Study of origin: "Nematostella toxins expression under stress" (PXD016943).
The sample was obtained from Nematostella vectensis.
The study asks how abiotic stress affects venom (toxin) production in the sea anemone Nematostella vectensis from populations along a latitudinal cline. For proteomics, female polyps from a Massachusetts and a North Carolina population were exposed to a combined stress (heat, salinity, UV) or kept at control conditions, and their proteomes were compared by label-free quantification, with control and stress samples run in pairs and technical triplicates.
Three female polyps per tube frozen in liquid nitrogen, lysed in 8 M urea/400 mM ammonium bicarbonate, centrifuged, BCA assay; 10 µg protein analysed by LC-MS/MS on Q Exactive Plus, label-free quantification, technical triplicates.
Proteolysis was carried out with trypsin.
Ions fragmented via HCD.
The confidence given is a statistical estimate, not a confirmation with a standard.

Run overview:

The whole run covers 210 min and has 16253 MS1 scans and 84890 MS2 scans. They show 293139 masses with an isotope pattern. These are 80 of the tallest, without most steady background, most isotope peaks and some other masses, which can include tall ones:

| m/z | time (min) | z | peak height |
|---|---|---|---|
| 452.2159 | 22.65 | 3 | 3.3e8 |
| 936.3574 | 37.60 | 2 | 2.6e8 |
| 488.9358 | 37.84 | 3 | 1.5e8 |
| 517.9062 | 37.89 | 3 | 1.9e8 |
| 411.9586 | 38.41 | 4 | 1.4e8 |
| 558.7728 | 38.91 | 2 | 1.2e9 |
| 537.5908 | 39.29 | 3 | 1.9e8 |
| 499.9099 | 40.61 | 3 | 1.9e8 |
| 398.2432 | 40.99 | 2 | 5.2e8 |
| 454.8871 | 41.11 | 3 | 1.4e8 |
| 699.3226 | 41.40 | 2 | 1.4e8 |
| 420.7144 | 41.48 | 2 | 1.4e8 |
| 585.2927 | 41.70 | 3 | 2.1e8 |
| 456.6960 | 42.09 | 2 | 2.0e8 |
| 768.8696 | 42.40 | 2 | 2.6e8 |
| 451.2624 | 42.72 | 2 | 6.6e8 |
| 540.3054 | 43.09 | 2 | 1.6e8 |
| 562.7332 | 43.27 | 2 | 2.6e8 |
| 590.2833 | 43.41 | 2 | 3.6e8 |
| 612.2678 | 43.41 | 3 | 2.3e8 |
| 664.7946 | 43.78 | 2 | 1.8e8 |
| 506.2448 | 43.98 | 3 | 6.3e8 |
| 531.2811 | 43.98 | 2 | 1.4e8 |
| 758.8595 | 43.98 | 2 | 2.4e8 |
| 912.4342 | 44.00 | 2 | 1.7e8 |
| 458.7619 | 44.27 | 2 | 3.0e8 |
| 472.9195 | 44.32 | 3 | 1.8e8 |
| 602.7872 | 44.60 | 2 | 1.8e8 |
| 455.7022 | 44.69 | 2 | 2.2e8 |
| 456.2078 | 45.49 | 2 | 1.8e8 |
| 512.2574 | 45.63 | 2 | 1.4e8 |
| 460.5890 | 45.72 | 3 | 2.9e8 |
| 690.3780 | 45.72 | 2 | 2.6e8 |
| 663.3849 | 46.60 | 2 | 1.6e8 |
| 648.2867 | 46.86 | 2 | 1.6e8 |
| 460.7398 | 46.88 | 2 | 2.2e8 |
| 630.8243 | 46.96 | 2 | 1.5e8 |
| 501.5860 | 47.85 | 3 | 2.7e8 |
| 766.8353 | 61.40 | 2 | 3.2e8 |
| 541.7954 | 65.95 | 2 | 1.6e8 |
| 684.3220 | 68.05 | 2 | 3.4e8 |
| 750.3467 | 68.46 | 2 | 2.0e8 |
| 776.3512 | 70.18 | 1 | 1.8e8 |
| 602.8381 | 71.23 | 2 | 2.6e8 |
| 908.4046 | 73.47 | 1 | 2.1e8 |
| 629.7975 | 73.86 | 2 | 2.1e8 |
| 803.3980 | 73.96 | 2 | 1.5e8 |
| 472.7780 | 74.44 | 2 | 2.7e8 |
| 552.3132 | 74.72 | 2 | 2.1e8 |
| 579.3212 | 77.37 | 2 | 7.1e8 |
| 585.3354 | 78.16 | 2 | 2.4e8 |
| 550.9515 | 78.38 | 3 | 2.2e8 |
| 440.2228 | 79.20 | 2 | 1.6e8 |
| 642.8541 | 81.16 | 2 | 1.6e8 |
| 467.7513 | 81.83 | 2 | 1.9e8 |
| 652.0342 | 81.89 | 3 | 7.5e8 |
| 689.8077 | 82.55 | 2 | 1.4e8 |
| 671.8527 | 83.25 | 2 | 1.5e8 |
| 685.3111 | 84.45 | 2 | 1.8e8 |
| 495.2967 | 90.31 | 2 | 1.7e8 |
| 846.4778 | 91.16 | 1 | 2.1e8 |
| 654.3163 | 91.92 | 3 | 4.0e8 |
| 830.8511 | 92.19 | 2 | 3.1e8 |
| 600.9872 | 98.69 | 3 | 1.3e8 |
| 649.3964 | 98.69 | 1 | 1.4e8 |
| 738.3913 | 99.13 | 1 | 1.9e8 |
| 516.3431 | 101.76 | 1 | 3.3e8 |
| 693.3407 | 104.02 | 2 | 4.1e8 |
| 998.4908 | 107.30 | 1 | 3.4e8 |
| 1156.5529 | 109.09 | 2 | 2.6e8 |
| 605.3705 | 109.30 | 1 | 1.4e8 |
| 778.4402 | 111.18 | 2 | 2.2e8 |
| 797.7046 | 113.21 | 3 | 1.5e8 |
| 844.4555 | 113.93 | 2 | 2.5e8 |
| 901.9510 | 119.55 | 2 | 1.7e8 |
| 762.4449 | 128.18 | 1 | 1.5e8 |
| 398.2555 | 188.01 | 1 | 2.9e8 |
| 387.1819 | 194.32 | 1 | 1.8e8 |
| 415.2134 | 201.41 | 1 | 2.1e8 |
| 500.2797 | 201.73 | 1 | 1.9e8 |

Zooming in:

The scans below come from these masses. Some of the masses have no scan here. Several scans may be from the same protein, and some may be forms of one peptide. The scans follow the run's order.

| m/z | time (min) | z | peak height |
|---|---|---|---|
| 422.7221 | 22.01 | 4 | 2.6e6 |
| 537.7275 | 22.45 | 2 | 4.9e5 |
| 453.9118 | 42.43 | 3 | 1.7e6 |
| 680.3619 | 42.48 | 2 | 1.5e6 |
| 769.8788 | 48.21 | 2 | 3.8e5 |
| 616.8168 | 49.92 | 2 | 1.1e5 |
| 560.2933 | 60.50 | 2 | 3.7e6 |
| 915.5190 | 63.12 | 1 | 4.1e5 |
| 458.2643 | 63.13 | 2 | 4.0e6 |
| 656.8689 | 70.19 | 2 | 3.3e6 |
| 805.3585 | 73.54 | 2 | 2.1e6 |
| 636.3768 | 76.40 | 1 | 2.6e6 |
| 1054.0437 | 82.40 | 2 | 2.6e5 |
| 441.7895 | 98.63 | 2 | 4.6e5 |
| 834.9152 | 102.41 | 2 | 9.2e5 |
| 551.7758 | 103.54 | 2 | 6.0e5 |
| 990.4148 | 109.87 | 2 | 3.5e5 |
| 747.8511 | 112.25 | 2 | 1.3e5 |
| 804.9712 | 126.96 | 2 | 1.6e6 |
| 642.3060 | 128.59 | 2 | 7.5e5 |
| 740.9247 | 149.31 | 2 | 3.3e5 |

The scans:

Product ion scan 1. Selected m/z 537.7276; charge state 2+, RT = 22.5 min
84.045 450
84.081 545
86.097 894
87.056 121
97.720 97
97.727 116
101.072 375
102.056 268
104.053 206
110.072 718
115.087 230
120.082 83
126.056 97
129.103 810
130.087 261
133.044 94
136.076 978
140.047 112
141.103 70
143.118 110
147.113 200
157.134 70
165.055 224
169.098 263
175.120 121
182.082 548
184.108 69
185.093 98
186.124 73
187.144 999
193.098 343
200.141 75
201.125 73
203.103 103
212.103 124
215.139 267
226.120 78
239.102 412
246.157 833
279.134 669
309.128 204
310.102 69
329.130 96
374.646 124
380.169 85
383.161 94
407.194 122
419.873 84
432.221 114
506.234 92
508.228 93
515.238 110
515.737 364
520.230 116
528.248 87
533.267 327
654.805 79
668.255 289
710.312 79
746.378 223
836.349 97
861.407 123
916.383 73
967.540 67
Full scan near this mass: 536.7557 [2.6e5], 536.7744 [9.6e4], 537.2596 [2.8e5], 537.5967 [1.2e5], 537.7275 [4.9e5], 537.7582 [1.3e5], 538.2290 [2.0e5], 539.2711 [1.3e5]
Hits:
- GNHAQC[+57.0215]PAGY	0.99
From: Uncharacterized protein (NEMVEDRAFT_v1g210881, A7SE62)
Ion assignments:
  136.076 Imm-Y
  110.072 Imm-H
  182.082 y1
  84.045 Imm-Q-NH3
  239.102 y2
  101.072 Imm-Q
  668.255 b6
  309.128 b3
  374.646 b7-NH3²⁺
  407.194 y4
  87.056 Imm-N
  836.349 b8
  329.130 int C[+57.0215]PA
  133.044 Imm-C(cam)
  383.161 b7²⁺
  508.228 b5
  380.169 b4
  226.120 int PAG

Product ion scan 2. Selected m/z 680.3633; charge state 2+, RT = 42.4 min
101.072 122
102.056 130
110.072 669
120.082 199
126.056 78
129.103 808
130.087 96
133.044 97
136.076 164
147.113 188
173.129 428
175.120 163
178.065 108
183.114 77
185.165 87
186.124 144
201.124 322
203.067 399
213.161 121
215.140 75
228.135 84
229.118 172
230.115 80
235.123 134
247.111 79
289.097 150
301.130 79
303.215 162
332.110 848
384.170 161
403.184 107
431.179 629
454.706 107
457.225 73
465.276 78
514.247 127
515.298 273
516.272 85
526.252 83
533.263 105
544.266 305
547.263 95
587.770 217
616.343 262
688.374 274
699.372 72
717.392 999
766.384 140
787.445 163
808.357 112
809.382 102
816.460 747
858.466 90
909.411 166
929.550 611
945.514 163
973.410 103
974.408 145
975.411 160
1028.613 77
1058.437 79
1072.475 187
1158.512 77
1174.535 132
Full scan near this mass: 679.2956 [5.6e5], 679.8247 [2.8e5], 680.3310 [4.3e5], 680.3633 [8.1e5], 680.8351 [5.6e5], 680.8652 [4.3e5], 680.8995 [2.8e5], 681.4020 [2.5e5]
Hits:
- SDEVLVTTPDRK	0.99
From: Group XV phospholipase A2 (NEMVEDRAFT_v1g192479, A7SQQ2)
Ion assignments:
  717.392 y6
  332.110 b3
  129.103 y1-H2O
  816.460 y7
  431.179 b4
  929.550 y8
  173.129 int VT-CO
  203.067 b2
  201.124 int VT
  544.266 b5
  515.298 y4
  616.343 y5
  147.113 y1
  229.118 int EV
  303.215 y2
  102.056 Imm-E
  213.161 int VL
  403.184 a4
  130.087 y1-NH3
  185.165 int VL-CO
  526.252 b5-H2O
  465.276 y8²⁺
  1028.613 y9
  183.114 int VT-H2O

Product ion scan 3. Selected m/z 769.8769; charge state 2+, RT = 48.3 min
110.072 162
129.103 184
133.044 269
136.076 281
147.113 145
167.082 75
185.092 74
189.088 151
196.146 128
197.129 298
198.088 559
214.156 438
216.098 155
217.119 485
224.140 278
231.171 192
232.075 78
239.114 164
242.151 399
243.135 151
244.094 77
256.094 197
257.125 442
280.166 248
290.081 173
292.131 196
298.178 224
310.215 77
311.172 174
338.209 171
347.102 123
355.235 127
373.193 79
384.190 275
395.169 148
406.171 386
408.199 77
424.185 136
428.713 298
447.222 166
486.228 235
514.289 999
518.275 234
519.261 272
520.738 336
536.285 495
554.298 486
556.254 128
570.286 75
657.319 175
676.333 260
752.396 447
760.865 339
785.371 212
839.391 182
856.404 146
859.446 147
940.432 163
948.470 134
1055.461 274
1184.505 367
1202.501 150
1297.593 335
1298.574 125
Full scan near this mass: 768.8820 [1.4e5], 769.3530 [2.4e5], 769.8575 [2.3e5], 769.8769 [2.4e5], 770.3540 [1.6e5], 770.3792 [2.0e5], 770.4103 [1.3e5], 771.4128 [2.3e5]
Hits:
- QLIEDTYTQNGEK	0.99
From: Group XV phospholipase A2 (NEMVEDRAFT_v1g192479, A7SQQ2)
Ion assignments:
  214.156 a2
  242.151 b2
  1184.505 y10
  760.865 prec-H2O²⁺
  1297.593 y11
  136.076 Imm-Y
  224.140 b2-H2O
  1055.461 y9
  676.333 y6
  129.103 y1-H2O
  839.391 y7
  338.209 b3-NH3
  447.222 y4
  940.432 y8
  147.113 y1
  355.235 b3

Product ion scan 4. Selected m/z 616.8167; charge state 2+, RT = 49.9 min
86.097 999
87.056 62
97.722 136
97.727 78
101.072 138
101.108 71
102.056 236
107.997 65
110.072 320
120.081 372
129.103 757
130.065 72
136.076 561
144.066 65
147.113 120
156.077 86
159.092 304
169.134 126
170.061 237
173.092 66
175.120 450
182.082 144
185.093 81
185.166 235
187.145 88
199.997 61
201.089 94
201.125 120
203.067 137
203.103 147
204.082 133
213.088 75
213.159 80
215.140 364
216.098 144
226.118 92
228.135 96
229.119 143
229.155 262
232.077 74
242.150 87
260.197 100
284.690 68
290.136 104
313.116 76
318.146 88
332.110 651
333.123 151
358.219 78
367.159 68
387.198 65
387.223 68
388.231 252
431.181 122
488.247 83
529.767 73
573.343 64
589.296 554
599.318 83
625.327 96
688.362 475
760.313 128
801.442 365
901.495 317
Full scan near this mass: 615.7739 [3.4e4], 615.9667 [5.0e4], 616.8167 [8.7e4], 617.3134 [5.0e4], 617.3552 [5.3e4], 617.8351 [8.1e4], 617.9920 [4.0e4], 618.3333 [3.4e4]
Hits:
- SDEVLVTTPDR via the M+1 peak	0.99
From: Group XV phospholipase A2 (NEMVEDRAFT_v1g192479, A7SQQ2)
Ion assignments:
  86.097 Imm-L/I
  332.110 b3
  589.296 y5
  688.362 y6
  175.120 y1
  801.442 y7
  102.056 Imm-E
  203.067 b2
  431.181 b4
  625.327 b6-H2O
  488.247 y4
  387.198 y3

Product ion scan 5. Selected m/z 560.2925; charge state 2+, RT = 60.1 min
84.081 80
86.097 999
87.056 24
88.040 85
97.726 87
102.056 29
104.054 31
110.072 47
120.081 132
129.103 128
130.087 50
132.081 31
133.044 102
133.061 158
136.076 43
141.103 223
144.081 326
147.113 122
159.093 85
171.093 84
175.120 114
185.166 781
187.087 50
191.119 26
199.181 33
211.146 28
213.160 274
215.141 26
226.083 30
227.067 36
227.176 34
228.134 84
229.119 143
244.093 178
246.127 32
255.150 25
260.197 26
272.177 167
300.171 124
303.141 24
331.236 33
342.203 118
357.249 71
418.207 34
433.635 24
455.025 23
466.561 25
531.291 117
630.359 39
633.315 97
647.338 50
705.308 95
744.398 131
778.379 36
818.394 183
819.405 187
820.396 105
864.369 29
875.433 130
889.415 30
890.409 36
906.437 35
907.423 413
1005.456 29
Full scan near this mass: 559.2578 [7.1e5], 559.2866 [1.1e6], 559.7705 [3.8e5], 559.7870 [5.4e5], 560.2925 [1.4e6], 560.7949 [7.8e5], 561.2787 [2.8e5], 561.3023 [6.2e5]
Hits:
- LVEMNSDALK	0.99
From: Uncharacterized protein (NEMVEDRAFT_v1g210881, A7SE62)
Ion assignments:
  86.097 Imm-L/I
  185.166 a2
  907.423 y8
  213.160 b2
  229.119 int VE
  129.103 y1-H2O
  147.113 y1
  342.203 b3
  88.040 Imm-D
  84.081 Imm-K-NH3
  647.338 y6
  130.087 y1-NH3
  778.379 y7
  331.236 y3
  104.054 Imm-M
  889.415 y8-H2O
  102.056 Imm-E
  260.197 y2
  87.056 Imm-N

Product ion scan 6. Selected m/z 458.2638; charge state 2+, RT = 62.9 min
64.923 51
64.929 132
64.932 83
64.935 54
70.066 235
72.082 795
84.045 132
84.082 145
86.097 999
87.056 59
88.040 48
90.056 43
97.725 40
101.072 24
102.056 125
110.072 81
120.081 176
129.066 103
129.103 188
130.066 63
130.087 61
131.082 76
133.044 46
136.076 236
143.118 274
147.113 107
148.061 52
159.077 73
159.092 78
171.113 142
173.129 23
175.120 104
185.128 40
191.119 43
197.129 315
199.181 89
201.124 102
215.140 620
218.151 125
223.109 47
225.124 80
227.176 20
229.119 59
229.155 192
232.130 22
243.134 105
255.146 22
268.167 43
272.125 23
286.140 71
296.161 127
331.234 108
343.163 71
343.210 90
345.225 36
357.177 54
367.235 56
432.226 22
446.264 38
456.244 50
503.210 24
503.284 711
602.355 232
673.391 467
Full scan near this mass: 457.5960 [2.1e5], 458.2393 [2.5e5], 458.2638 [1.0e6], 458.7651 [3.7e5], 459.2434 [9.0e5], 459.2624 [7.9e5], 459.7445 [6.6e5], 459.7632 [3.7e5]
Hits:
- EIAVGDLAK	0.99
From: Uncharacterized protein (NEMVEDRAFT_v1g210881, A7SE62)
Ion assignments:
  86.097 Imm-L/I
  72.082 Imm-V
  503.284 y5
  215.140 a2
  673.391 y7
  143.118 int AV-CO
  602.355 y6
  129.103 y1-H2O
  84.082 Imm-K-NH3
  171.113 int AV
  84.045 Imm-E-H2O
  296.161 b3-H2O
  102.056 a1
  218.151 y2
  331.234 y3
  147.113 y1
  243.134 b2
  201.124 y2-NH3
  225.124 b2-H2O
  286.140 int GDL
  343.163 int AVGD
  130.087 y1-NH3
  229.119 int DL
  357.177 int GDLA
  88.040 Imm-D
  185.128 int IA
  446.264 y4
  272.125 int VGD

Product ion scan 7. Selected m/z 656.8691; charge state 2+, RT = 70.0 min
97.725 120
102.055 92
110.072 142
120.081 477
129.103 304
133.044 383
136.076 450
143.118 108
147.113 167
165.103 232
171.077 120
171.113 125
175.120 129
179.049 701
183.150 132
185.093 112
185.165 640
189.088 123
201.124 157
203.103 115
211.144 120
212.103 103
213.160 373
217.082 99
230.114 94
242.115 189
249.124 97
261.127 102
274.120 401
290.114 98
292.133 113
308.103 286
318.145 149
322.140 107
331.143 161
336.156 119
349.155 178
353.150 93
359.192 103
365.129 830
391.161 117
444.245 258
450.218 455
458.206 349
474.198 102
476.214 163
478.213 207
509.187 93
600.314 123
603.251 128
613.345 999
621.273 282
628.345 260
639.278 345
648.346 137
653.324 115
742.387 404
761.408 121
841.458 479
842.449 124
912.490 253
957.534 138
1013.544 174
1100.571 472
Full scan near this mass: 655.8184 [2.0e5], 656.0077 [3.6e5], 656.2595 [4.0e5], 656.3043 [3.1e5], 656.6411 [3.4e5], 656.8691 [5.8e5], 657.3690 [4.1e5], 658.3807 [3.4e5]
Hits:
- VLSTAVEPNLGGR	0.99
From: Uncharacterized protein (NEMVEDRAFT_v1g233881, A7RFJ9)
Ion assignments:
  613.345 y6
  185.165 a2
  841.458 y8
  1100.571 y11
  742.387 y7
  213.160 b2
  912.490 y9
  1013.544 y10
  648.346 prec-NH3²⁺
  175.120 y1
  359.192 int STAV
  102.055 Imm-E

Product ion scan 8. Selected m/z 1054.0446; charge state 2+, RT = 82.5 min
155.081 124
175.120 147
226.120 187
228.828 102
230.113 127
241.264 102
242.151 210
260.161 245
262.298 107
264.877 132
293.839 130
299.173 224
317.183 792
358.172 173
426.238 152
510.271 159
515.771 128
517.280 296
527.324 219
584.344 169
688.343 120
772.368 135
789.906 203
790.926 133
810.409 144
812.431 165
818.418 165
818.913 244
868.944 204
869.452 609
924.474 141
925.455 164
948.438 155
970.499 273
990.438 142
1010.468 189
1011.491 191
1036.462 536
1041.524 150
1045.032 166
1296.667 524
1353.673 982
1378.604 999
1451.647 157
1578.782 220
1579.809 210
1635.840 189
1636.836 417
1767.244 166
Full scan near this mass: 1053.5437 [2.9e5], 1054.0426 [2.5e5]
Hits:
- GAIGATGPQGPTGATGPMGPIGP[+15.9949]K via the M+1 peak	0.99
From: Uncharacterized protein (NEMVEDRAFT_v1g210881, A7SE62)
Ion assignments:
  1353.673 y15
  317.183 y3
  869.452 y9
  1296.667 y14
  1636.836 y18 iso1
  970.499 y10
  260.161 y2
  818.913 y18²⁺ iso1
  299.173 b4
  1578.782 y17
  527.324 y5
  242.151 b3
  868.944 y19²⁺
  789.906 y17²⁺
  1635.840 y18
  226.120 int PQ
  584.344 y6
  1045.032 prec-NH3²⁺
  818.418 y18²⁺
  812.431 y8
  510.271 b7-H2O
  1041.524 y11
  810.409 b10
  230.113 int GAT
  155.081 int GP

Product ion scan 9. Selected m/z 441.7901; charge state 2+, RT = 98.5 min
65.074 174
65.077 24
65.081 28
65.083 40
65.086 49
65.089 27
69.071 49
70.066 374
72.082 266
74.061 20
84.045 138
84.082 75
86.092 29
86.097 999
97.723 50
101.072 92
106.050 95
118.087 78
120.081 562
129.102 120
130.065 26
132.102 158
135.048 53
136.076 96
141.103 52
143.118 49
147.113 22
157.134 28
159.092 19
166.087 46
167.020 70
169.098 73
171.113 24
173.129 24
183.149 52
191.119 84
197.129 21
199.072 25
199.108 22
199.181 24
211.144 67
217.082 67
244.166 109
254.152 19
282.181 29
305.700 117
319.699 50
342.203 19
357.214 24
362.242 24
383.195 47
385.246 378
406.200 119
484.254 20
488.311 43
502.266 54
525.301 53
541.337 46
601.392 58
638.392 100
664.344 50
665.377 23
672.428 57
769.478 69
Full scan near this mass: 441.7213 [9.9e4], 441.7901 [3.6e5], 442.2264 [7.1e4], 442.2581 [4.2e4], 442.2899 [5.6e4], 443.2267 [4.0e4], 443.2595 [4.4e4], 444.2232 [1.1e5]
Hits:
- IPAIKDII	0.99
From: Uncharacterized protein (NEMVEDRAFT_v1g233881, A7RFJ9)
Ion assignments:
  86.097 Imm-L/I
  385.246 y7²⁺
  70.066 Imm-P
  132.102 y1
  638.392 b6
  84.082 Imm-K-NH3
  169.098 int PA
  769.478 y7
  211.144 b2
  601.392 y5
  672.428 y6
  525.301 int PAIKD
  141.103 int PA-CO
  183.149 a2
  319.699 b6²⁺
  488.311 y4
  282.181 b3
  357.214 int IKD
  342.203 y3-H2O

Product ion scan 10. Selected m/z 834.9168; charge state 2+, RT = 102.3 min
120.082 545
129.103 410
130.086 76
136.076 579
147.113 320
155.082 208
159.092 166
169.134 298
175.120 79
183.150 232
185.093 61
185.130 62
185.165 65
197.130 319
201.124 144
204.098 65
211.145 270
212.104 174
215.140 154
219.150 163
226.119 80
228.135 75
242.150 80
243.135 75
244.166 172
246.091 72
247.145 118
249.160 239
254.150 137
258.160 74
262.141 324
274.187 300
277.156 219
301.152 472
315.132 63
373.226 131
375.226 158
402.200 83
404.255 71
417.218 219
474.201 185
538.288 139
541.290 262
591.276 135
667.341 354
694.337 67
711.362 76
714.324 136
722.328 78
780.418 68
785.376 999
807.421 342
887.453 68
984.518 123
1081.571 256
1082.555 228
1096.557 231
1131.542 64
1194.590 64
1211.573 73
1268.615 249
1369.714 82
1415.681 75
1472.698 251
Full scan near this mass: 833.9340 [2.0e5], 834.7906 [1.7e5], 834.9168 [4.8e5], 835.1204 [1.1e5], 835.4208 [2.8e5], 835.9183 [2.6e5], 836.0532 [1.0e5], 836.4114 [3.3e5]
Hits:
- VPGFGDTNTIEYLDK	0.99
From: Group XV phospholipase A2 (NEMVEDRAFT_v1g192479, A7SQQ2)
Ion assignments:
  785.376 y14²⁺
  136.076 Imm-Y
  120.082 Imm-F
  129.103 y1-H2O
  667.341 y5
  262.141 y2
  147.113 y1
  197.130 b2
  169.134 a2
  1472.698 y13
  1268.615 y11
  249.160 int YL-CO
  1096.557 y9
  277.156 int YL
  155.082 int PG
  474.201 int PGFGD
  375.226 y3
  215.140 int TI
  538.288 y4
  254.150 b3
  130.086 y1-NH3
  243.135 int IE
  1415.681 y12
  1211.573 y10
  780.418 y6
  1131.542 b11

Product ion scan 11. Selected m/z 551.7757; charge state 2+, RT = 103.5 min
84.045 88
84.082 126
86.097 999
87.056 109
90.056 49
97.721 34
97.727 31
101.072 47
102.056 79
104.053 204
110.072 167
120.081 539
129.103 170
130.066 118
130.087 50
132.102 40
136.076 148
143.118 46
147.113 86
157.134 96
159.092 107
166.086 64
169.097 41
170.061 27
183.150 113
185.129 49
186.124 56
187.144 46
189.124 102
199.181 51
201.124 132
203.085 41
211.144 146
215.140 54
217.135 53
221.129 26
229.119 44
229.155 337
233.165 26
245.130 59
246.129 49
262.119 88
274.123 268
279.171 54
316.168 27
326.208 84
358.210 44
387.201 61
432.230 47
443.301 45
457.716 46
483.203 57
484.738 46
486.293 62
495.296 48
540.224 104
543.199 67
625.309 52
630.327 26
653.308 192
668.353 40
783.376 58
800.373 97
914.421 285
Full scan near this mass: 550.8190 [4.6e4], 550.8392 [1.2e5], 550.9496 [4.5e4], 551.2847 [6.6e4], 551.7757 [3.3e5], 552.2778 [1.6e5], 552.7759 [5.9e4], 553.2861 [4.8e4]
Hits:
- MDVHGIFNVA	0.99
From: Uncharacterized protein (NEMVEDRAFT_v1g233881, A7RFJ9)
Ion assignments:
  86.097 Imm-L/I
  120.081 Imm-F
  914.421 b8
  104.053 Imm-M
  653.308 b6
  110.072 Imm-H
  87.056 Imm-N
  540.224 b5
  189.124 y2
  800.373 b7
  262.119 int FN
  483.203 b4
  625.309 a6
  90.056 y1
  457.716 b8²⁺

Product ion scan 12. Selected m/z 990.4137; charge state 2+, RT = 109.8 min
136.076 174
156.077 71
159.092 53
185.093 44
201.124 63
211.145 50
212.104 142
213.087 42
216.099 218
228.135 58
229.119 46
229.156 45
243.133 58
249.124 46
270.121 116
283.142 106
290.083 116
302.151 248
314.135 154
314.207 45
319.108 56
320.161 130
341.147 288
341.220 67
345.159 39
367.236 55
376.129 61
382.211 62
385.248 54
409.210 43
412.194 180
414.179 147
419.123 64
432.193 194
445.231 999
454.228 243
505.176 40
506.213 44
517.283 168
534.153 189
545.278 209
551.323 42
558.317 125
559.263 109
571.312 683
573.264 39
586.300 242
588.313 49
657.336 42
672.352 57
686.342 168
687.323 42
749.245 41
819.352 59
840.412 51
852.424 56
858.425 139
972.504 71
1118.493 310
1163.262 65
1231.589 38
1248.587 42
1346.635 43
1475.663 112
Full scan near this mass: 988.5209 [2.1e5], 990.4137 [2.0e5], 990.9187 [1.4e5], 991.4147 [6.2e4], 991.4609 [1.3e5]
Hits:
- SQC[+57.0215]EEDIGEMELFAANH	0.99
From: Uncharacterized protein (NEMVEDRAFT_v1g233881, A7RFJ9)
Ion assignments:
  1118.493 y10
  216.099 b2
  412.194 y4
  270.121 y2
  1475.663 y13
  559.263 y5
  156.077 y1
  376.129 b3
  672.352 y6
  1346.635 y12
  749.245 b6
  505.176 b4
  1231.589 y11

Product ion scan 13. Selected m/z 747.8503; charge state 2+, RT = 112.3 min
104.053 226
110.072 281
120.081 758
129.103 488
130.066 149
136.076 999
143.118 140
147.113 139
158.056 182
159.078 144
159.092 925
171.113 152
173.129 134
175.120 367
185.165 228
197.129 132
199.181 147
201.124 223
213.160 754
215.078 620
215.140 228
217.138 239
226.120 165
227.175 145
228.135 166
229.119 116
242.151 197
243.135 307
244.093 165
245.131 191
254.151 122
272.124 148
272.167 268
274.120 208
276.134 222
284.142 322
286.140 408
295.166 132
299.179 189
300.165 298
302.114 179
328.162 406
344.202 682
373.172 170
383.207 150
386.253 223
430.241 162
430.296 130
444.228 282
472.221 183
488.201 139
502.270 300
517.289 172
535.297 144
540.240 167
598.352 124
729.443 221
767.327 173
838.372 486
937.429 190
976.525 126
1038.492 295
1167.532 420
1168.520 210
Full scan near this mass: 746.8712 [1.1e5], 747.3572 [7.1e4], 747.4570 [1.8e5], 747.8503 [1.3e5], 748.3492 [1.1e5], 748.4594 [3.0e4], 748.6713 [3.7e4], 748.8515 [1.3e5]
Hits:
- [+43.0058]-GGGIETVANEFSDR	0.85
From: Uncharacterized protein (NEMVEDRAFT_v1g233881, A7RFJ9)
Ion assignments:
  120.081 Imm-F
  215.078 b3
  838.372 y7
  1167.532 y10
  328.162 b4
  175.120 y1
  300.165 a4
  1038.492 y9
  158.056 b2
  767.327 y6
  540.240 b6-H2O
  228.135 int GGI

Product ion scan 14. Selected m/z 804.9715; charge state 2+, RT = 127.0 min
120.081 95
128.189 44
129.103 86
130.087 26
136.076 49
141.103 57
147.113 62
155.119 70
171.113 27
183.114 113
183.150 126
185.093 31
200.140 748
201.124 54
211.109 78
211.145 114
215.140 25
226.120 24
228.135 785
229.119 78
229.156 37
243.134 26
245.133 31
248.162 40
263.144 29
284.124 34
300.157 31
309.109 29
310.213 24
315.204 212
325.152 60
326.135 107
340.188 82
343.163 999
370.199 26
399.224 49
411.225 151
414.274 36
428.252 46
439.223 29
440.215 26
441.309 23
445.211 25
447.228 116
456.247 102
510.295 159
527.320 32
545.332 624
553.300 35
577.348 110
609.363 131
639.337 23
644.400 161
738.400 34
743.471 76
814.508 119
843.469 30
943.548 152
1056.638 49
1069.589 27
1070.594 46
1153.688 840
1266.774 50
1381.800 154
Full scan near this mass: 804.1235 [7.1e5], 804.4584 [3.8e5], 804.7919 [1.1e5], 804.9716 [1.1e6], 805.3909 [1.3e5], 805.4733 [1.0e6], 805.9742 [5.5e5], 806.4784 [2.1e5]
Hits:
- NIDLPIEAVVPSLTK	0.99
From: Uncharacterized protein (NEMVEDRAFT_v1g233881, A7RFJ9)
Ion assignments:
  343.163 b3
  1153.688 y11
  228.135 b2
  200.140 a2
  545.332 y5
  644.400 y6
  510.295 int PIEAV
  1381.800 y13
  943.548 y9
  411.225 int PIEA
  609.363 int PIEAVV
  183.150 int LP-CO
  814.508 y8
  211.145 int LP
  183.114 int SL-H2O
  577.348 y11²⁺
  326.135 b3-NH3
  456.247 b4
  129.103 y1-H2O
  340.188 int PIE
  211.109 b2-NH3
  229.119 int ID
  743.471 y7
  147.113 y1
  325.152 b3-H2O
  201.124 int SL
  1266.774 y12
  399.224 int EAVV
  1056.638 y10
  428.252 a4
  248.162 y2
  553.300 b5
  527.320 y5-H2O
  300.157 int EAV
  185.093 int PS
  439.223 b4-NH3
  171.113 int AV
  243.134 int IE
  130.087 y1-NH3
  215.140 int LT

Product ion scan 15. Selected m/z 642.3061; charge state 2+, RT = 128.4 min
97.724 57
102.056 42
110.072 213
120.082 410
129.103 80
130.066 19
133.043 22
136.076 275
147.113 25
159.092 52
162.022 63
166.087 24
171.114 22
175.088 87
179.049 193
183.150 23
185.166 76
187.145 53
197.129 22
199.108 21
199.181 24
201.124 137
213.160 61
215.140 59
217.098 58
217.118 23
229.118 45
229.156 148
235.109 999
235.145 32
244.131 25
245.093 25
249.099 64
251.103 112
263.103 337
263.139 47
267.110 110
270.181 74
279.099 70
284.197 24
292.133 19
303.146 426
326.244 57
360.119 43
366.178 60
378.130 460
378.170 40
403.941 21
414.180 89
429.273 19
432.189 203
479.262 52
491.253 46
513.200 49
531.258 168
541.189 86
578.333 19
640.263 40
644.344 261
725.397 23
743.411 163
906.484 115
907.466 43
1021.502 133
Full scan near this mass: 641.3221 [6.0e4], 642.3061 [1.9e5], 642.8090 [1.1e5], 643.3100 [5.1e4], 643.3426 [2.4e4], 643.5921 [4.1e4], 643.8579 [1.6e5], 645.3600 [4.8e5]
Hits:
- DFDYVLVEHF	0.99
From: Uncharacterized protein (NEMVEDRAFT_v1g233881, A7RFJ9)
Ion assignments:
  235.109 a2
  378.130 b3
  303.146 y2
  120.082 Imm-F
  263.103 b2
  136.076 Imm-Y
  644.344 y5
  110.072 Imm-H
  432.189 y3
  531.258 y4
  743.411 y6
  201.124 int VE-CO
  1021.502 y8
  251.103 int DY-CO
  267.110 int EH
  414.180 y3-H2O
  541.189 b4
  185.166 int VL-CO
  279.099 int DY
  249.099 int EH-H2O
  213.160 int VL
  366.178 int VEH
  479.262 int LVEH
  513.200 a4
  263.139 int YV
  491.253 int DYVL
  229.118 int VE
  360.119 b3-H2O
  102.056 Imm-E
  640.263 b5
  378.170 int DYV
  235.145 int YV-CO
  245.093 b2-H2O
  166.087 y1
  725.397 y6-H2O

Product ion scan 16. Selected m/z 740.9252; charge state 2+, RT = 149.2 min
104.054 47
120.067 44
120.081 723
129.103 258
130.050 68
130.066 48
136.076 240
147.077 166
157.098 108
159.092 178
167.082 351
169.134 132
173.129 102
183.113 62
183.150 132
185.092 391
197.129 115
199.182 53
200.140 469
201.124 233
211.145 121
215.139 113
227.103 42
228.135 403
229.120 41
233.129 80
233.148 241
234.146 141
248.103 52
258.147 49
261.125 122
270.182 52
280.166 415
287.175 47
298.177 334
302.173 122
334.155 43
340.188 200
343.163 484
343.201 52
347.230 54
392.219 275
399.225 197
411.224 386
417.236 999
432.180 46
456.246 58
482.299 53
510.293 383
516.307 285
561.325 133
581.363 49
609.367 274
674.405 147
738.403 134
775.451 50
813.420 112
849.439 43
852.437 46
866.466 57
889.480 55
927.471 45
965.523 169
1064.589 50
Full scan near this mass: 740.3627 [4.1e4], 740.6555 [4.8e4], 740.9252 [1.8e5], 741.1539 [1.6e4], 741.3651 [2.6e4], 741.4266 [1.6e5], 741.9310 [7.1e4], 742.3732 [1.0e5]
Against scan 14, this peptide measures about 128.09 Da lighter. Shared peaks include that scan's b2, b3 and b4. Moved by the same mass: scan 14's y2 to 120.067 (y1 here), y5 to 417.236 (y4 here), y6 to 516.307 (y5 here).
Hits:
- NIDLPIEAVVPSLT	0.99
From: Uncharacterized protein (NEMVEDRAFT_v1g233881, A7RFJ9)
Ion assignments:
  417.236 y4
  343.163 b3
  200.140 a2
  280.166 int PSL-H2O
  228.135 b2
  411.224 int PIEA
  510.293 int PIEAV
  298.177 int PSL
  516.307 y5
  609.367 int PIEAVV
  233.148 y2
  340.188 int PIE
  399.225 y4-H2O
  965.523 b9
  302.173 y3-H2O
  215.139 y2-H2O
  456.246 b4
  866.466 b8
  270.182 int AVV
  1064.589 b10
  120.067 y1
  849.439 b8-NH3

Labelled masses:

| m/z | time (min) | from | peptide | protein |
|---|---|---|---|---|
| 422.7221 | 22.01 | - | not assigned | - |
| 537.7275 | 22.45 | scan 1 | GNHAQC[+57.0215]PAGY | Uncharacterized protein (A7SE62) |
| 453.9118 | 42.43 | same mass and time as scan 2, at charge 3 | SDEVLVTTPDRK | Group XV phospholipase A2 (A7SQQ2) |
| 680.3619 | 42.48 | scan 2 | SDEVLVTTPDRK | Group XV phospholipase A2 (A7SQQ2) |
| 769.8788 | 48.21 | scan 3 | QLIEDTYTQNGEK | Group XV phospholipase A2 (A7SQQ2) |
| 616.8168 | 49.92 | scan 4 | SDEVLVTTPDR via the M+1 peak | Group XV phospholipase A2 (A7SQQ2) |
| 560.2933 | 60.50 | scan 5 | LVEMNSDALK | Uncharacterized protein (A7SE62) |
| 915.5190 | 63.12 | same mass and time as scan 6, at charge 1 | EIAVGDLAK | Uncharacterized protein (A7SE62) |
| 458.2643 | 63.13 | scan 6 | EIAVGDLAK | Uncharacterized protein (A7SE62) |
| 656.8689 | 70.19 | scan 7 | VLSTAVEPNLGGR | Uncharacterized protein (A7RFJ9) |
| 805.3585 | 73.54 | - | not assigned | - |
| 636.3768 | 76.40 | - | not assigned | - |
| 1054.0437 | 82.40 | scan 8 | GAIGATGPQGPTGATGPMGPIGP[+15.9949]K via the M+1 peak | Uncharacterized protein (A7SE62) |
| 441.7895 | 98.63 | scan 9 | IPAIKDII | Uncharacterized protein (A7RFJ9) |
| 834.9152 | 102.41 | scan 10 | VPGFGDTNTIEYLDK | Group XV phospholipase A2 (A7SQQ2) |
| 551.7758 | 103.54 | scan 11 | MDVHGIFNVA | Uncharacterized protein (A7RFJ9) |
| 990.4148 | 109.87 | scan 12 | SQC[+57.0215]EEDIGEMELFAANH | Uncharacterized protein (A7RFJ9) |
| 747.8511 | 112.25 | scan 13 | [+43.0058]-GGGIETVANEFSDR | Uncharacterized protein (A7RFJ9) |
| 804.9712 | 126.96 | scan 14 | NIDLPIEAVVPSLTK | Uncharacterized protein (A7RFJ9) |
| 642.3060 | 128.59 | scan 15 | DFDYVLVEHF | Uncharacterized protein (A7RFJ9) |
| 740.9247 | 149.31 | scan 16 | NIDLPIEAVVPSLT | Uncharacterized protein (A7RFJ9) |

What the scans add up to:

- Scans 1, 5, 6 and 8: 4 peptides of Uncharacterized protein (NEMVEDRAFT_v1g210881, A7SE62). These scans cover residues 29-47, 89-112 and 154-163 of its 210 residues.
- Scans 2, 3, 4 and 10: 4 peptides of Group XV phospholipase A2 (NEMVEDRAFT_v1g192479, A7SQQ2). These scans cover residues 111-125, 173-185 and 273-284 of its 410 residues.
- Scans 7, 9, 11, 12, 13, 14, 15 and 16: 8 peptides of Uncharacterized protein (NEMVEDRAFT_v1g233881, A7RFJ9). These scans cover residues 20-33, 220-242, 345-352, 406-422, 482-491 and 582-596 of its 843 residues.